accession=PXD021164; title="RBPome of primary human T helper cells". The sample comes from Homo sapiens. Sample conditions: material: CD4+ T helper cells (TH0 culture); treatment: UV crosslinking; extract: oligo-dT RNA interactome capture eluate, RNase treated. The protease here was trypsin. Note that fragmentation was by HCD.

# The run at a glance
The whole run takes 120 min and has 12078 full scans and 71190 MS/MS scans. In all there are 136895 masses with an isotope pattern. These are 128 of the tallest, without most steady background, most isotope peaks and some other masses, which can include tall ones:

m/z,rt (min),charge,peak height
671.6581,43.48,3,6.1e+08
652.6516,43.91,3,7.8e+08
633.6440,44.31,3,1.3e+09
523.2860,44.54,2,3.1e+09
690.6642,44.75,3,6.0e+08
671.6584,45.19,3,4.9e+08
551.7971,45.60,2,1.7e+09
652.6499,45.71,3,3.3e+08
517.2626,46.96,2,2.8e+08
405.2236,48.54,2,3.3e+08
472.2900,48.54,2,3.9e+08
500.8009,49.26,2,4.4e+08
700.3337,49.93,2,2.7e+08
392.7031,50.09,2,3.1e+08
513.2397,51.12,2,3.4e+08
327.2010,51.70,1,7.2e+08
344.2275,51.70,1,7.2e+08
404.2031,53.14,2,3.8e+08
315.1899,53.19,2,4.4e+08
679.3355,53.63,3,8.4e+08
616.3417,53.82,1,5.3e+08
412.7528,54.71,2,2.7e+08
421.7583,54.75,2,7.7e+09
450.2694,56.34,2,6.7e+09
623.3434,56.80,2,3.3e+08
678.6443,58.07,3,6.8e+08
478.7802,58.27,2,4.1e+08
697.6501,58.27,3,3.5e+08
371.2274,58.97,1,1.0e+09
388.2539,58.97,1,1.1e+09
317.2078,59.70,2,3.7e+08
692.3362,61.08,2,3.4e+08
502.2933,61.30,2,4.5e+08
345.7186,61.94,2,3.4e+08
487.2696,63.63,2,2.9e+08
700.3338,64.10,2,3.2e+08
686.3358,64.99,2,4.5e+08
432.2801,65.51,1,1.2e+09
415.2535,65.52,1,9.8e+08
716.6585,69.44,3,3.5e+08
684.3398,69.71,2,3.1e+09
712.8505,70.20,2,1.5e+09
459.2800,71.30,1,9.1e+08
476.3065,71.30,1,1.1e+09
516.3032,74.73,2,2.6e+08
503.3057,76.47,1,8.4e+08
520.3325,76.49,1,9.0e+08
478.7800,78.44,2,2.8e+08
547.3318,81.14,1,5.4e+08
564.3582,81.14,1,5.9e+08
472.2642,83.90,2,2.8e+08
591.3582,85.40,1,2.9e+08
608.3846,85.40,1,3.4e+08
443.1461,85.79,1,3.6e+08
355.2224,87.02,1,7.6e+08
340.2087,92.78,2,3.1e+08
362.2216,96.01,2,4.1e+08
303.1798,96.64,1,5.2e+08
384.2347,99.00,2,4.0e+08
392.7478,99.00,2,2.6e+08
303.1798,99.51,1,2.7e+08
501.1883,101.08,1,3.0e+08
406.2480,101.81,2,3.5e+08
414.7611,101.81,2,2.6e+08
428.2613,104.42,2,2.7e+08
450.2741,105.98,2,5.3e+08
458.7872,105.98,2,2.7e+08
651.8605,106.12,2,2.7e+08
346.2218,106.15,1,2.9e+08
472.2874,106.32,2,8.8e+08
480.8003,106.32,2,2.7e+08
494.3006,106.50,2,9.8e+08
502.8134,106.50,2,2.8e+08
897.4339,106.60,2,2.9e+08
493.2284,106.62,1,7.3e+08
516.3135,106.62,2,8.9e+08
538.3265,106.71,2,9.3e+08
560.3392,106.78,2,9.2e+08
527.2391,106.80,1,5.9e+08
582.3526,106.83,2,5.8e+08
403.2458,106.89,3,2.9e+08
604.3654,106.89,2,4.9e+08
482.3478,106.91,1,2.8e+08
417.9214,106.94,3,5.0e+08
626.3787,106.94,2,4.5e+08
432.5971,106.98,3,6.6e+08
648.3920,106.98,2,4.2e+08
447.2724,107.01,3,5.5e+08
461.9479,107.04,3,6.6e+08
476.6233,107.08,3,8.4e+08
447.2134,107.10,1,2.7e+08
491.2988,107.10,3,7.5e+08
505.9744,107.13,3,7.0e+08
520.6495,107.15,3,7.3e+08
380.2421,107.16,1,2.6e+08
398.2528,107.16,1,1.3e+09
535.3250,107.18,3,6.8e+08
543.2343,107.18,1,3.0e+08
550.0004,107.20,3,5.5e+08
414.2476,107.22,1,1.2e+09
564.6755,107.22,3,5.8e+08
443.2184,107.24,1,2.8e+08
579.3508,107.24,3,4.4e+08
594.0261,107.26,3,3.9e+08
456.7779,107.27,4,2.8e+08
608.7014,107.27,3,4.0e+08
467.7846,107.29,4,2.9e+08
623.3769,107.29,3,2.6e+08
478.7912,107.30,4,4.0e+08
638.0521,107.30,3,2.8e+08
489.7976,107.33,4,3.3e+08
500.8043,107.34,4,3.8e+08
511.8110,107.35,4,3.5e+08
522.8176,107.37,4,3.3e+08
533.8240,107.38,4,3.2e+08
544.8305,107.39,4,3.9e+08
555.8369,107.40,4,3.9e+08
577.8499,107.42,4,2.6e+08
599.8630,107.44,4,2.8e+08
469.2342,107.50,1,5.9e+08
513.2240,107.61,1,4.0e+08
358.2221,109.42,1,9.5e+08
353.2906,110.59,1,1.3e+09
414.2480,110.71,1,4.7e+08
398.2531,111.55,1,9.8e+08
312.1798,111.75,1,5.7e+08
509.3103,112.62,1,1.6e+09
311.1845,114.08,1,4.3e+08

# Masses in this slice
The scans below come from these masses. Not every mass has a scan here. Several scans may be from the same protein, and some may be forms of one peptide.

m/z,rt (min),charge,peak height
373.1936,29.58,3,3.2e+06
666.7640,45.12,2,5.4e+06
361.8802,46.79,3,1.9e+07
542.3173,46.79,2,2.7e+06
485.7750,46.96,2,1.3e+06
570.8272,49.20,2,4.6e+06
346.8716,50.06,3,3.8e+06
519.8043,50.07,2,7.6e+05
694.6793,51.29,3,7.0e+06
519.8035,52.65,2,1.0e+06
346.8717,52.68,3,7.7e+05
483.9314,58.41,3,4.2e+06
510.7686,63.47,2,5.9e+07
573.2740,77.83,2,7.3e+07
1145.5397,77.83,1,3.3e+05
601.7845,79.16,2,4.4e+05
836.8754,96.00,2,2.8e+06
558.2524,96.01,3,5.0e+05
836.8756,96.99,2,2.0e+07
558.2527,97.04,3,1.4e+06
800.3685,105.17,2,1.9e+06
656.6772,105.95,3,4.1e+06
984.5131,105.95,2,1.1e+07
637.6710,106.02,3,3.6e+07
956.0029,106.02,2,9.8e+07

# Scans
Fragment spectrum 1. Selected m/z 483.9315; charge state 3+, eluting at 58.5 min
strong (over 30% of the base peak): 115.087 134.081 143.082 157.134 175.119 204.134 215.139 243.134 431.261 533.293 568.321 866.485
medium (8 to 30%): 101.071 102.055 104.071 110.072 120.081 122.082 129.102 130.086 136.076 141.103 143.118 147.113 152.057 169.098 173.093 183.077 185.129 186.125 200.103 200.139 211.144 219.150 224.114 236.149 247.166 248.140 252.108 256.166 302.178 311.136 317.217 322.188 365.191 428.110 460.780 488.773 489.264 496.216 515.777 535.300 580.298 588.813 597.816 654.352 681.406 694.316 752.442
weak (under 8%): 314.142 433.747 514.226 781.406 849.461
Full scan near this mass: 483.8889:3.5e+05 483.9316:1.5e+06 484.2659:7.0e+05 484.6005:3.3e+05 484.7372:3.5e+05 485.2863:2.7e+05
Ranked matches: no peptide assigned

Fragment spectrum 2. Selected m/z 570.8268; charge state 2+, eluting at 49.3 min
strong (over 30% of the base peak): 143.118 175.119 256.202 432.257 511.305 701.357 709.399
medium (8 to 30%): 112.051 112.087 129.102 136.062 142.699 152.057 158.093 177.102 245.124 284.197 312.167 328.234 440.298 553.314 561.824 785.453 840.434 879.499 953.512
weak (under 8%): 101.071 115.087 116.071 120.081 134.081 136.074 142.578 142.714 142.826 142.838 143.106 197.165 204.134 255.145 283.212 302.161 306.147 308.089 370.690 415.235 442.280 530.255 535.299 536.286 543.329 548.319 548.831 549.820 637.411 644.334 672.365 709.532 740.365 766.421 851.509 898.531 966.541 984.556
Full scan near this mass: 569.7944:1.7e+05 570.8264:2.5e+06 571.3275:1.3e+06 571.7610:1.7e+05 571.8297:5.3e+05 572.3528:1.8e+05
Ranked matches:
  [Carbamidomethyl]-ILRGPDGLSR (0.70)
  another sequence or form (0.30)
Assigned peaks:
imm. R-NH3: 112.087
a1: 143.118
y1-NH3: 158.093
y1: 175.119
y2-NH3: 245.124
a2: 256.202
b2: 284.197
y4: 432.257
b3: 440.298
y5-NH3: 530.255
precursor-H2O++: 561.824
y6: 644.334
y7: 701.357
b6: 709.399
b7: 766.421
y8-NH3: 840.434
a8: 851.509
b8: 879.499
y9-NH3: 953.512
b9: 966.541

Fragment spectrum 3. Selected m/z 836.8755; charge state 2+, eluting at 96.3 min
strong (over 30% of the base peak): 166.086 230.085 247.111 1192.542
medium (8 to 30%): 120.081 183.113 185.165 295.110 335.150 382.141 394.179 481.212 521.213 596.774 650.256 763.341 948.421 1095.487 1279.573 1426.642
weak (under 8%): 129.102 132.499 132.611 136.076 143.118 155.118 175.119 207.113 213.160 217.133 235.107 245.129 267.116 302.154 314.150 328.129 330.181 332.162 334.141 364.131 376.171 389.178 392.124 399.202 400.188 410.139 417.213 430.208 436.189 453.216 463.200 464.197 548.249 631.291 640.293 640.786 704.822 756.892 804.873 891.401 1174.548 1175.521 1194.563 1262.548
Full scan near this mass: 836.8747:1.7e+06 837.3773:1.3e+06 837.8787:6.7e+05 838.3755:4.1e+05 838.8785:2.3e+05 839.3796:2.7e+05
Ranked matches:
  VM[Oxidation]FSPFGQIEE[Carbamidomethyl]C[Carbamidomethyl]R (0.65)
  VM[Oxidation]FSPFGQIE[Carbamidomethyl]EC[Carbamidomethyl]R (0.10)
  another sequence or form (0.25)
Assigned peaks for the first candidate:
imm. F: 120.081
y1: 175.119
b2-CH4SO: 183.113
internal FS-CO: 207.113
internal PF-CO: 217.133
internal FS: 235.107
internal PF: 245.129
b2: 247.111
internal M[Oxidation]F-CO: 267.116
internal M[Oxidation]F: 295.110
internal FSP-H2O: 314.150
b3-CH4SO: 330.181
internal FSP: 332.162
y2: 335.150
internal M[Oxidation]FS-H2O: 364.131
b3-H2O: 376.171
internal M[Oxidation]FS: 382.141
b3: 394.179
b4-CH4SO: 417.213
internal PFGQ: 430.208
a4: 453.216
b4-H2O: 463.200
b4: 481.212
y3: 521.213
y8++: 548.249
y9++: 596.774
y10-H2O++: 631.291
y10++: 640.293
y4: 650.256
y11-H2O++: 704.822
y5: 763.341
precursor-CH4SO++: 804.873
y6: 891.401
y7: 948.421
y8: 1095.487
y9-NH3: 1175.521
y9: 1192.542
y10-NH3: 1262.548
y10: 1279.573
y11: 1426.642

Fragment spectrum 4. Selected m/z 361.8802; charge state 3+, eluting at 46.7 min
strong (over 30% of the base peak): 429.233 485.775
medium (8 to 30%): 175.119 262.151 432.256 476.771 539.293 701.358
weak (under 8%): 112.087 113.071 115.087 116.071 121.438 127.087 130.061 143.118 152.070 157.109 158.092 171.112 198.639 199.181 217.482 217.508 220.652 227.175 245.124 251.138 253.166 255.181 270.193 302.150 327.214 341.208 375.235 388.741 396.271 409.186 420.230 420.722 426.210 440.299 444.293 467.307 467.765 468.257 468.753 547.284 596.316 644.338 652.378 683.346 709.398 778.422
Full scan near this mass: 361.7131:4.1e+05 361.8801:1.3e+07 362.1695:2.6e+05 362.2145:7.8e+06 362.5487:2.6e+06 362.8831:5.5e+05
Ranked matches:
  ILRGPDGLSR (0.99)
Assigned peaks:
imm. R-NH3: 112.087
internal GL-CO: 143.118
y1-H2O: 157.109
y1-NH3: 158.092
internal GL: 171.112
y1: 175.119
a2: 199.181
b4++: 220.652
b2: 227.175
y2-NH3: 245.124
y2: 262.151
internal LR: 270.193
internal LRG: 327.214
y3: 375.235
y8-H2O++: 420.230
y8-NH3++: 420.722
internal RGPD: 426.210
y8++: 429.233
y4: 432.256
b4: 440.299
y9-H2O++: 476.771
y9++: 485.775
y5: 547.284
y6: 644.338
b6: 652.378
y7-H2O: 683.346
y7: 701.358
b7: 709.398

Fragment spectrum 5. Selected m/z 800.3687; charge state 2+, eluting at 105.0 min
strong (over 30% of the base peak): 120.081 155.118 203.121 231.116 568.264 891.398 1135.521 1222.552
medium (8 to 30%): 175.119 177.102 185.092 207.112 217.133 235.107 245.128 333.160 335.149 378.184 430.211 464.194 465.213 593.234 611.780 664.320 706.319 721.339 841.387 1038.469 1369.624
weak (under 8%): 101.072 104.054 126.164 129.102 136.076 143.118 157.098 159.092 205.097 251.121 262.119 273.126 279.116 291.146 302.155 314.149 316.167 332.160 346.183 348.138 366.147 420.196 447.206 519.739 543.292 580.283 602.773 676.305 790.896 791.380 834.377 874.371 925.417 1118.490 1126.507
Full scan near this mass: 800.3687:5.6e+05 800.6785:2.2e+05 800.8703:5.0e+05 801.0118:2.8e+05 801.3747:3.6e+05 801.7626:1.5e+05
Ranked matches:
  VMFSPFGQIEEC[Carbamidomethyl]R (0.99)
Assigned peaks:
imm. Q: 101.072
imm. M: 104.054
imm. F: 120.081
internal SP-CO: 157.098
y1: 175.119
internal FG-CO: 177.102
internal SP: 185.092
a2: 203.121
internal FG: 205.097
internal FS-CO: 207.112
internal PF-CO: 217.133
b2: 231.116
internal FS: 235.107
internal PF: 245.128
internal MF-CO: 251.121
internal MF: 279.116
internal FSP-H2O: 314.149
internal FSP: 332.160
y2: 335.149
internal MFS-H2O: 348.138
internal MFS: 366.147
b3: 378.184
internal PFGQ: 430.211
b4-H2O: 447.206
y3: 464.194
b4: 465.213
y8++: 519.739
internal PFGQI: 543.292
y9++: 568.264
y4: 593.234
y10-H2O++: 602.773
y10++: 611.780
y11-H2O++: 676.305
y5: 706.319
y6: 834.377
y7-NH3: 874.371
y7: 891.398
y8: 1038.469
y9-NH3: 1118.490
y9: 1135.521
y10: 1222.552
y11: 1369.624

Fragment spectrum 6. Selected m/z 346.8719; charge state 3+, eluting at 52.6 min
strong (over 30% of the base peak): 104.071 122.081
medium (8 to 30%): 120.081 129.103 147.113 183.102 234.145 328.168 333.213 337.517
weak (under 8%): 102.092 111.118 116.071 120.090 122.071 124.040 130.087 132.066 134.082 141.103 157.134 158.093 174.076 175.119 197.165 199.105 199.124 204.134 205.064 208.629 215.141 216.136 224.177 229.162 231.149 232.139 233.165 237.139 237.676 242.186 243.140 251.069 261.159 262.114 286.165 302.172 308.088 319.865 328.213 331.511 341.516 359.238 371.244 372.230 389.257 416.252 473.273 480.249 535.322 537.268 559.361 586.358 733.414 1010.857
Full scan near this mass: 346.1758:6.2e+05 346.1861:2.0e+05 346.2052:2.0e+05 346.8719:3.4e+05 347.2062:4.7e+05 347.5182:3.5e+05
Ranked matches:
  KLFIGM[Oxidation]VSK (0.99)
Assigned peaks:
imm. F: 120.081
y1-H2O: 129.103
y1-NH3: 130.087
y1: 147.113
y2-H2O: 216.136
b2-H2O: 224.177
y2: 234.145
b2: 242.186
y3: 333.213
b3-H2O: 371.244
b3-NH3: 372.230
b3: 389.257
y4-CH4SO: 416.252
y5-CH4SO: 473.273
y4: 480.249
y5: 537.268
b5: 559.361
y6-CH4SO: 586.358

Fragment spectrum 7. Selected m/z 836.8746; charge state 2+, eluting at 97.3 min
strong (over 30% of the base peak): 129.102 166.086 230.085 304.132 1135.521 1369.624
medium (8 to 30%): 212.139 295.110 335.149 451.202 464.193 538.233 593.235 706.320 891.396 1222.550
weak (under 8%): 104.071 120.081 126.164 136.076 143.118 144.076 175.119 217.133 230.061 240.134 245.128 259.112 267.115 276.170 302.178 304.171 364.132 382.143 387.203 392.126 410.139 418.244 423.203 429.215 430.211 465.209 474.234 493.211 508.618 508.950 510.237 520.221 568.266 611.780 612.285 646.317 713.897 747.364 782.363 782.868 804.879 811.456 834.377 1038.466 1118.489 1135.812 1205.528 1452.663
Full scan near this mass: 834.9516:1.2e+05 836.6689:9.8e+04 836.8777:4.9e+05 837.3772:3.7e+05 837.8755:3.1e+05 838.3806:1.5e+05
Compared with scan 5, this peptide measures about 73.01 Da heavier. The peaks in common include scan 5's y6, y7, y8, y9, y9++, y10, y10++ and y11. Moved by the same mass: scan 5's b2 to 304.132, b3 to 451.202, b4 to 538.233.
Ranked matches:
  [Carbamidomethyl]-VM[Oxidation]FSPFGQIEEC[Carbamidomethyl]R (0.90)
Assigned peaks:
imm. F: 120.081
a1: 129.102
y1: 175.119
internal PF-CO: 217.133
b2-CH4SO: 240.134
internal PF: 245.128
internal M[Oxidation]F-CO: 267.115
internal M[Oxidation]F: 295.110
b2: 304.132
y2: 335.149
internal M[Oxidation]FS-H2O: 364.132
internal M[Oxidation]FS: 382.143
b3-CH4SO: 387.203
a3: 423.203
internal PFGQ: 430.211
b3: 451.202
y3: 464.193
b4-CH4SO: 474.234
a4: 510.237
b4-H2O: 520.221
b4: 538.233
y9++: 568.266
y4: 593.235
y10++: 611.780
y10++ isotope: 612.285
y5: 706.320
precursor-CH4SO++: 804.879
y6: 834.377
y7: 891.396
y8: 1038.466
y9-NH3: 1118.489
y9: 1135.521
y10-NH3: 1205.528
y10: 1222.550
y11: 1369.624
y12-CH4SO: 1452.663

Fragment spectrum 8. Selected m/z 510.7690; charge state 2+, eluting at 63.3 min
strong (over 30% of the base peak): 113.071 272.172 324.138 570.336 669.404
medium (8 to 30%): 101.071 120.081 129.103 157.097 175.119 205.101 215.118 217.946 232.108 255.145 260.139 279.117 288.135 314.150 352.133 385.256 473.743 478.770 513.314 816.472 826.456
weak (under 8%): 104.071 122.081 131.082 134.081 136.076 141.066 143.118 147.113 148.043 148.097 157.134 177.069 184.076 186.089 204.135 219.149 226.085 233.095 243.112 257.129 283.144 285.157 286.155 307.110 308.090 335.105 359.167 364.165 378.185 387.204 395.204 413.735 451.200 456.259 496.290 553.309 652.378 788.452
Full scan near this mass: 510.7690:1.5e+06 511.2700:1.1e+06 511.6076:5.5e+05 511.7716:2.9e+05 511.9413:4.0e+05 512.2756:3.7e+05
Ranked matches:
  [Carbamidomethyl]-M[Oxidation]FVGQIPR (0.90)
Assigned peaks:
imm. Q: 101.071
imm. F: 120.081
internal VG-CO: 129.103
internal VG: 157.097
y1: 175.119
a1: 177.069
internal GQ: 186.089
y2-NH3: 255.145
y2: 272.172
internal VGQ: 285.157
b2-CH4SO: 288.135
a2: 324.138
b2: 352.133
y3: 385.256
b3-CH4SO: 387.204
b3: 451.200
precursor-CH4SO++: 478.770
y4-NH3: 496.290
y4: 513.314
y5-NH3: 553.309
y5: 570.336
y6-NH3: 652.378
y6: 669.404
y7: 816.472

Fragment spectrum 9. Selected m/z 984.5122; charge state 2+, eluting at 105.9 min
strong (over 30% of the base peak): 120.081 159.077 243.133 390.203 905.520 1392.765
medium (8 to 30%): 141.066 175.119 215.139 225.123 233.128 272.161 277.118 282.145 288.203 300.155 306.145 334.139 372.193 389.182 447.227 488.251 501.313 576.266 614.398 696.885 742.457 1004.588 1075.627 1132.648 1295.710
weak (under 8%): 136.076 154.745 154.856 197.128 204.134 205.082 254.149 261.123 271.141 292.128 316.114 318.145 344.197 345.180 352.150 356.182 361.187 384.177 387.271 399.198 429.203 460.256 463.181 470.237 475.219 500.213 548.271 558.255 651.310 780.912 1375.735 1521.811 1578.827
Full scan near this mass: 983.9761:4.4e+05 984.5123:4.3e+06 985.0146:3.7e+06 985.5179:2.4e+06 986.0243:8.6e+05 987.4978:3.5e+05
Ranked matches:
  ELFE[Carbamidomethyl]PYGAVYQINVLR (0.75)
  another sequence or form (0.25)
Assigned peaks:
imm. F: 120.081
imm. Y: 136.076
y1: 175.119
a2: 215.139
b2-H2O: 225.123
internal PY-CO: 233.128
b2: 243.133
internal PY: 261.123
y2: 288.203
internal YQ: 292.128
internal FE[Carbamidomethyl]-CO: 306.145
internal PYG: 318.145
internal FE[Carbamidomethyl]: 334.139
b3-H2O: 372.193
y3: 387.271
internal PYGA: 389.182
b3: 390.203
internal LFE[Carbamidomethyl]: 447.227
internal PYGAV: 488.251
y4: 501.313
a4: 548.271
b4-H2O: 558.255
b4: 576.266
y5: 614.398
internal PYGAVY: 651.310
y12++: 696.885
y6: 742.457
y13-H2O++: 780.912
y7: 905.520
y8: 1004.588
y9: 1075.627
y10: 1132.648
y11: 1295.710
y12-NH3: 1375.735
y12: 1392.765
y13: 1578.827

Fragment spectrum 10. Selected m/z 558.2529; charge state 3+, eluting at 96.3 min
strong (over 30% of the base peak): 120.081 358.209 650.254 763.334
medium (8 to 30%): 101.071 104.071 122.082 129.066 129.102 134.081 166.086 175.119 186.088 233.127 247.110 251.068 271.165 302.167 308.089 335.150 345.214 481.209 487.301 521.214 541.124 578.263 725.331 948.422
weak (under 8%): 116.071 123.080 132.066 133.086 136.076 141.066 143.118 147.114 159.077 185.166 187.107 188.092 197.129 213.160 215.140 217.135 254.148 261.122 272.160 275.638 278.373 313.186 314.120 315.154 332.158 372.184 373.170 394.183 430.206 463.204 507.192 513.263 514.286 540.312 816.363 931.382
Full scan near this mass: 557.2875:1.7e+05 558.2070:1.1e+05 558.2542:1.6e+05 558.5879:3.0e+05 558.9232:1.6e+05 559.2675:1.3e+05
Ranked matches:
  VM[Oxidation]FSPFGQIEE[Carbamidomethyl]C[Carbamidomethyl]R (0.75)
  another sequence or form (0.25)
Assigned peaks:
imm. Q: 101.071
imm. F: 120.081
y1: 175.119
b2: 247.110
internal FSP: 332.158
y2: 335.150
y5-H2O++: 373.170
b3: 394.183
internal PFGQ: 430.206
b4-H2O: 463.204
b4: 481.209
y3: 521.214
b5: 578.263
y4: 650.254
b6: 725.331
y5: 763.334
y7-NH3: 931.382
y7: 948.422

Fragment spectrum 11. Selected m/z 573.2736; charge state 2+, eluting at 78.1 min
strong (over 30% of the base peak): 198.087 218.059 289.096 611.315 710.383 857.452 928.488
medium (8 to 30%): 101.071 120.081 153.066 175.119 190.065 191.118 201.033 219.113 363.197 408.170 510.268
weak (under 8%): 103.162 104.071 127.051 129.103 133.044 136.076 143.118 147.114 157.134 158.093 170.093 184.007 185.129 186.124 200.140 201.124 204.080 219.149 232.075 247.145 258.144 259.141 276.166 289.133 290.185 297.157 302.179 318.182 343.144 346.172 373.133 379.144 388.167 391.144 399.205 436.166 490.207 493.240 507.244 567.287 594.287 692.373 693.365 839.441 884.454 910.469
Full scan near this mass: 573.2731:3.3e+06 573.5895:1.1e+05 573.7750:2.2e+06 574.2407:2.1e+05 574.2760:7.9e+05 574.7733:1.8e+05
Ranked matches:
  GC[Carbamidomethyl]AFVTFSTR (0.99)
Assigned peaks:
imm. F: 120.081
imm. C(cam): 133.044
y1-NH3: 158.093
y1: 175.119
a2: 190.065
internal AF-CO: 191.118
internal VT: 201.124
internal C[Carbamidomethyl]A-CO: 204.080
b2: 218.059
internal AF: 219.113
internal FV-CO: 219.149
internal C[Carbamidomethyl]A: 232.075
internal FV: 247.145
y2-NH3: 259.141
y2: 276.166
b3: 289.096
y5-H2O++: 297.157
internal AFV: 318.182
y3-NH3: 346.172
y3: 363.197
internal C[Carbamidomethyl]AF: 379.144
a4: 408.170
b4: 436.166
y4-NH3: 493.240
y4: 510.268
y5-NH3: 594.287
y5: 611.315
y6-H2O: 692.373
y6: 710.383
y7-H2O: 839.441
y7: 857.452
y8-H2O: 910.469
y8: 928.488

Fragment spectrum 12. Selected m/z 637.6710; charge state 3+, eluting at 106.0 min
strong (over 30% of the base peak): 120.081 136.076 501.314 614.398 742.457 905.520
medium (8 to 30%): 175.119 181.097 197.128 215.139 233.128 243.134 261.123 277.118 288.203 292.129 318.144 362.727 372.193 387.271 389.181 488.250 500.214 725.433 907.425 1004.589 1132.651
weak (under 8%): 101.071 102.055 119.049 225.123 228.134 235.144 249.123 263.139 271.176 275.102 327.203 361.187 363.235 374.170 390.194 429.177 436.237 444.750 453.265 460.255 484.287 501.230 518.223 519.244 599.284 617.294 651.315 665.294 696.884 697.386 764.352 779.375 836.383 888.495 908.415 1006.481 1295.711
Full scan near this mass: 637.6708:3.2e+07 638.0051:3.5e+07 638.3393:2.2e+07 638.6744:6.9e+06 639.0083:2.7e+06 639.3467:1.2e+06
Ranked matches:
  ELFEPYGAVYQINVLR (0.99)
Assigned peaks:
imm. Q: 101.071
a1: 102.055
imm. F: 120.081
imm. Y: 136.076
y1: 175.119
a2: 215.139
b2-H2O: 225.123
internal IN: 228.134
internal PY-CO: 233.128
internal VY-CO: 235.144
b2: 243.134
internal FE-CO: 249.123
internal PY: 261.123
internal VY: 263.139
y2-NH3: 271.176
internal FE: 277.118
y2: 288.203
internal YQ: 292.129
internal PYG: 318.144
internal INV: 327.203
b3-H2O: 372.193
internal FEP: 374.170
y3: 387.271
internal PYGA: 389.181
y7-NH3++: 444.750
y7++: 453.265
y4-NH3: 484.287
internal PYGAV: 488.250
b4-H2O: 501.230
y4: 501.314
b4: 519.244
y5: 614.398
internal PYGAVY: 651.315
y12++: 696.884
y12++ isotope: 697.386
y6-NH3: 725.433
y6: 742.457
b7: 836.383
y7-NH3: 888.495
y7: 905.520
b8: 907.425
y8: 1004.589
b9: 1006.481
y10: 1132.651
y11: 1295.711

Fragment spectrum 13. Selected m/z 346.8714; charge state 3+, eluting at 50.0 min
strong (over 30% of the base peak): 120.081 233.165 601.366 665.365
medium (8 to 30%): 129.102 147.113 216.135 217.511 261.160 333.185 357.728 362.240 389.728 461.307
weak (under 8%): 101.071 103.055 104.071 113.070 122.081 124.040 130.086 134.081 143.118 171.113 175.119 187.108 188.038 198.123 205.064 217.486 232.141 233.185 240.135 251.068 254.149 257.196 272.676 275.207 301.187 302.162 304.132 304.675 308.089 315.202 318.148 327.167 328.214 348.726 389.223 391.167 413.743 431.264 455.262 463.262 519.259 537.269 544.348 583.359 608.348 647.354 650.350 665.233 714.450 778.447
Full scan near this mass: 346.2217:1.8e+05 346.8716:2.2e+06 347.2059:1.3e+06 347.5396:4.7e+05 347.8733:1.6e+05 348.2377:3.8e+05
Ranked matches:
  LFIGM[Oxidation]VSKK (0.99)
Assigned peaks:
imm. F: 120.081
y1-H2O: 129.102
y1-NH3: 130.086
internal IG-CO: 143.118
y1: 147.113
internal IG: 171.113
internal VS: 187.108
internal SK-H2O: 198.123
internal GM[Oxidation]: 205.064
internal SK: 216.135
a2: 233.165
y2-H2O: 257.196
b2: 261.160
y5-CH4SO++: 272.676
y2: 275.207
y6-CH4SO++: 301.187
internal GM[Oxidation]V: 304.132
y5++: 304.675
internal VSK: 315.202
internal IGM[Oxidation]: 318.148
y6++: 333.185
y7-CH4SO++: 357.728
y3: 362.240
y7++: 389.728
internal GM[Oxidation]VS: 391.167
b4: 431.264
y4: 461.307
y8++: 463.262
y5-CH4SO: 544.348
y6-CH4SO: 601.366
y5: 608.348
y6-H2O: 647.354
y6: 665.365
y7-CH4SO: 714.450
y7: 778.447

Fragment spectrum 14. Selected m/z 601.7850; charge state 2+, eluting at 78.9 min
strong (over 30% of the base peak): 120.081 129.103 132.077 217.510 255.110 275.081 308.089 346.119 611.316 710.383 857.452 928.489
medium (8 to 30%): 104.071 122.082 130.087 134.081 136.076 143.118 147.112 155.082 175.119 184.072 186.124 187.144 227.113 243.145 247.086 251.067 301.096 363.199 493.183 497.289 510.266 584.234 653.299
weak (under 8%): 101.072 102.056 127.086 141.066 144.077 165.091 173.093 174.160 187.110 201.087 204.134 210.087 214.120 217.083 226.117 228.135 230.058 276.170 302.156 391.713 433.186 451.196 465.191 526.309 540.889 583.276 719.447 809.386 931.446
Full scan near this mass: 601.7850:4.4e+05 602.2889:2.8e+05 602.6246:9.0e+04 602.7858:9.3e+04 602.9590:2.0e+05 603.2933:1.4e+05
Against scan 11, this peptide measures about 57.02 Da heavier. Shared peaks include that scan's y1, y2, y3, y4, y5, y6, y7 and y8. Moved by the same mass: that scan's b2 to 275.081, b3 to 346.119, b4 to 493.183.
Ranked matches:
  [Carbamidomethyl]-GC[Carbamidomethyl]AFVTFSTR (0.90)
Assigned peaks:
imm. F: 120.081
y1: 175.119
a2: 247.086
b2: 275.081
y2: 276.170
b3: 346.119
y3: 363.199
a4: 465.191
b4: 493.183
y4: 510.266
y5: 611.316
y6: 710.383
y7: 857.452
y8: 928.489

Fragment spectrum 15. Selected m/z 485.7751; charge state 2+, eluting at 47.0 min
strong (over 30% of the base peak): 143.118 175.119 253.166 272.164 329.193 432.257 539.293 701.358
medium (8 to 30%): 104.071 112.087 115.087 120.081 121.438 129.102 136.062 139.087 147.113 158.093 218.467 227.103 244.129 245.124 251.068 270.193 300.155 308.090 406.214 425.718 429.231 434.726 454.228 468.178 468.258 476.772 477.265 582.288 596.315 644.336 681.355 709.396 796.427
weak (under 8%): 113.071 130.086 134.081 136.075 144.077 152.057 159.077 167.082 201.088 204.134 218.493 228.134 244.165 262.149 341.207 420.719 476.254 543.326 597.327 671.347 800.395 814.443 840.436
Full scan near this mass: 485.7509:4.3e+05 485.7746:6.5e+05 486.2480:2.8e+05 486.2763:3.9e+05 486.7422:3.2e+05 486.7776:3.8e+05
Relative to scan 4, the neutral mass is about 113.08 Da lighter. The peaks in common include that scan's y1, y2, y4, y6, y7 and y8++. Shifted by that mass: scan 4's b6 to 539.293 (b5 here), b7 to 596.315 (b6 here).
Ranked matches:
  LRGPDGLSR (0.99)
Assigned peaks:
imm. R-NH3: 112.087
y1-NH3: 158.093
y1: 175.119
y2-NH3: 245.124
b2-NH3: 253.166
y2: 262.149
b2: 270.193
y8-NH3++: 420.719
y8++: 429.231
y4: 432.257
precursor-H2O++: 476.772
precursor-NH3++: 477.265
b5: 539.293
b6: 596.315
y6: 644.336
y7: 701.358
b7: 709.396
b8: 796.427
y8-NH3: 840.436

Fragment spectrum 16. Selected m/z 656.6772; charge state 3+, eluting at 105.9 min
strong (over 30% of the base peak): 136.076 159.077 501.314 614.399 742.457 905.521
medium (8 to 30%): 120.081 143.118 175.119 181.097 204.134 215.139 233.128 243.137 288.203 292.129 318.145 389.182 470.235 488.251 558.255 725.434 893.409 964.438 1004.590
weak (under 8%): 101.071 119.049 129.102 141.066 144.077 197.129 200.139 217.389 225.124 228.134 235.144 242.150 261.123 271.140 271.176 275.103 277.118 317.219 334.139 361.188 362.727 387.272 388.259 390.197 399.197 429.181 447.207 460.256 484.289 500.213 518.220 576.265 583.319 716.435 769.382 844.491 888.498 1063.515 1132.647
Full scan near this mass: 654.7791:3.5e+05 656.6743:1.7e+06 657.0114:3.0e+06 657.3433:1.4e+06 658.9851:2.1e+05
Relative to scan 12, this peptide measures about 57.02 Da heavier. Shared peaks include scan 12's y2, y3, y4, y5, y6, y7, y8 and y10. Shifted by that mass: scan 12's b4 to 576.265, b7 to 893.409, b8 to 964.438, b9 to 1063.515.
Ranked matches:
  ELFE[Carbamidomethyl]PYGAVYQINVLR (0.75)
  another sequence or form (0.25)
Assigned peaks:
imm. Q: 101.071
imm. F: 120.081
imm. Y: 136.076
y1: 175.119
internal IN-CO: 200.139
a2: 215.139
b2-H2O: 225.124
internal IN: 228.134
internal PY-CO: 233.128
internal QI: 242.150
b2: 243.137
internal PY: 261.123
y2-NH3: 271.176
y2: 288.203
internal YQ: 292.129
internal PYG: 318.145
internal FE[Carbamidomethyl]: 334.139
y3: 387.272
internal PYGA: 389.182
y4-NH3: 484.289
internal PYGAV: 488.251
y4: 501.314
b4-H2O: 558.255
b4: 576.265
y5: 614.399
y6-NH3: 725.434
y6: 742.457
y7-NH3: 888.498
b7: 893.409
y7: 905.521
b8: 964.438
y8: 1004.590
b9: 1063.515
y10: 1132.647

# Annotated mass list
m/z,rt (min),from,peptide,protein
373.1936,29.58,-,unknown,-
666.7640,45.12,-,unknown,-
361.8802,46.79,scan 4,ILRGPDGLSR,CELF2 (or a close relative)
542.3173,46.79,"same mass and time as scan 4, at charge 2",ILRGPDGLSR,CELF2 (or a close relative)
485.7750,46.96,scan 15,LRGPDGLSR,CELF2 (or a close relative)
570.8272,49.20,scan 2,[Carbamidomethyl]-ILRGPDGLSR (uncertain),"CELF2 (or a close relative), if the peptide is right"
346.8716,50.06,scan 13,LFIGM[Oxidation]VSKK,CELF2
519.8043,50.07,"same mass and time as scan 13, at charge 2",LFIGM[Oxidation]VSKK,CELF2
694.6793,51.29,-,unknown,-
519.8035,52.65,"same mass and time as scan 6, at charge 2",KLFIGM[Oxidation]VSK,CELF2
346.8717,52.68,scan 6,KLFIGM[Oxidation]VSK,CELF2
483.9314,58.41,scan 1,unknown,-
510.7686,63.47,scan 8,[Carbamidomethyl]-M[Oxidation]FVGQIPR,CELF2
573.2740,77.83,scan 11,GC[Carbamidomethyl]AFVTFSTR,CELF2
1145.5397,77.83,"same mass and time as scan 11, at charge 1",GC[Carbamidomethyl]AFVTFSTR,CELF2
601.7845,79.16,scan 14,[Carbamidomethyl]-GC[Carbamidomethyl]AFVTFSTR,CELF2
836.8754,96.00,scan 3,VM[Oxidation]FSPFGQIEE[Carbamidomethyl]C[Carbamidomethyl]R (uncertain),"CELF2, if the peptide is right"
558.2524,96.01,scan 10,VM[Oxidation]FSPFGQIEE[Carbamidomethyl]C[Carbamidomethyl]R (uncertain),"CELF2, if the peptide is right"
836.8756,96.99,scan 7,[Carbamidomethyl]-VM[Oxidation]FSPFGQIEEC[Carbamidomethyl]R,CELF2
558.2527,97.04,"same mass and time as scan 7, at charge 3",[Carbamidomethyl]-VM[Oxidation]FSPFGQIEEC[Carbamidomethyl]R,CELF2
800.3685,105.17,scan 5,VMFSPFGQIEEC[Carbamidomethyl]R,CELF2
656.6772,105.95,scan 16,ELFE[Carbamidomethyl]PYGAVYQINVLR (uncertain),"CELF2, if the peptide is right"
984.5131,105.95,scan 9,ELFE[Carbamidomethyl]PYGAVYQINVLR (uncertain),"CELF2, if the peptide is right"
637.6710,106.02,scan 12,ELFEPYGAVYQINVLR,CELF2
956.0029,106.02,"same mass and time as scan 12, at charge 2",ELFEPYGAVYQINVLR,CELF2

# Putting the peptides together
- Scans 4, 5, 6, 7, 8, 11, 12, 13, 14 and 15: 8 peptides of CUGBP Elav-like family member 2 (CELF2, O95319). These scans cover residues 42-49, 58-73, 133-142 and 150-182 of its 508 residues. 2 of the peptides could also come from a close relative. Scans 2, 3, 9, 10 and 16 may belong here too.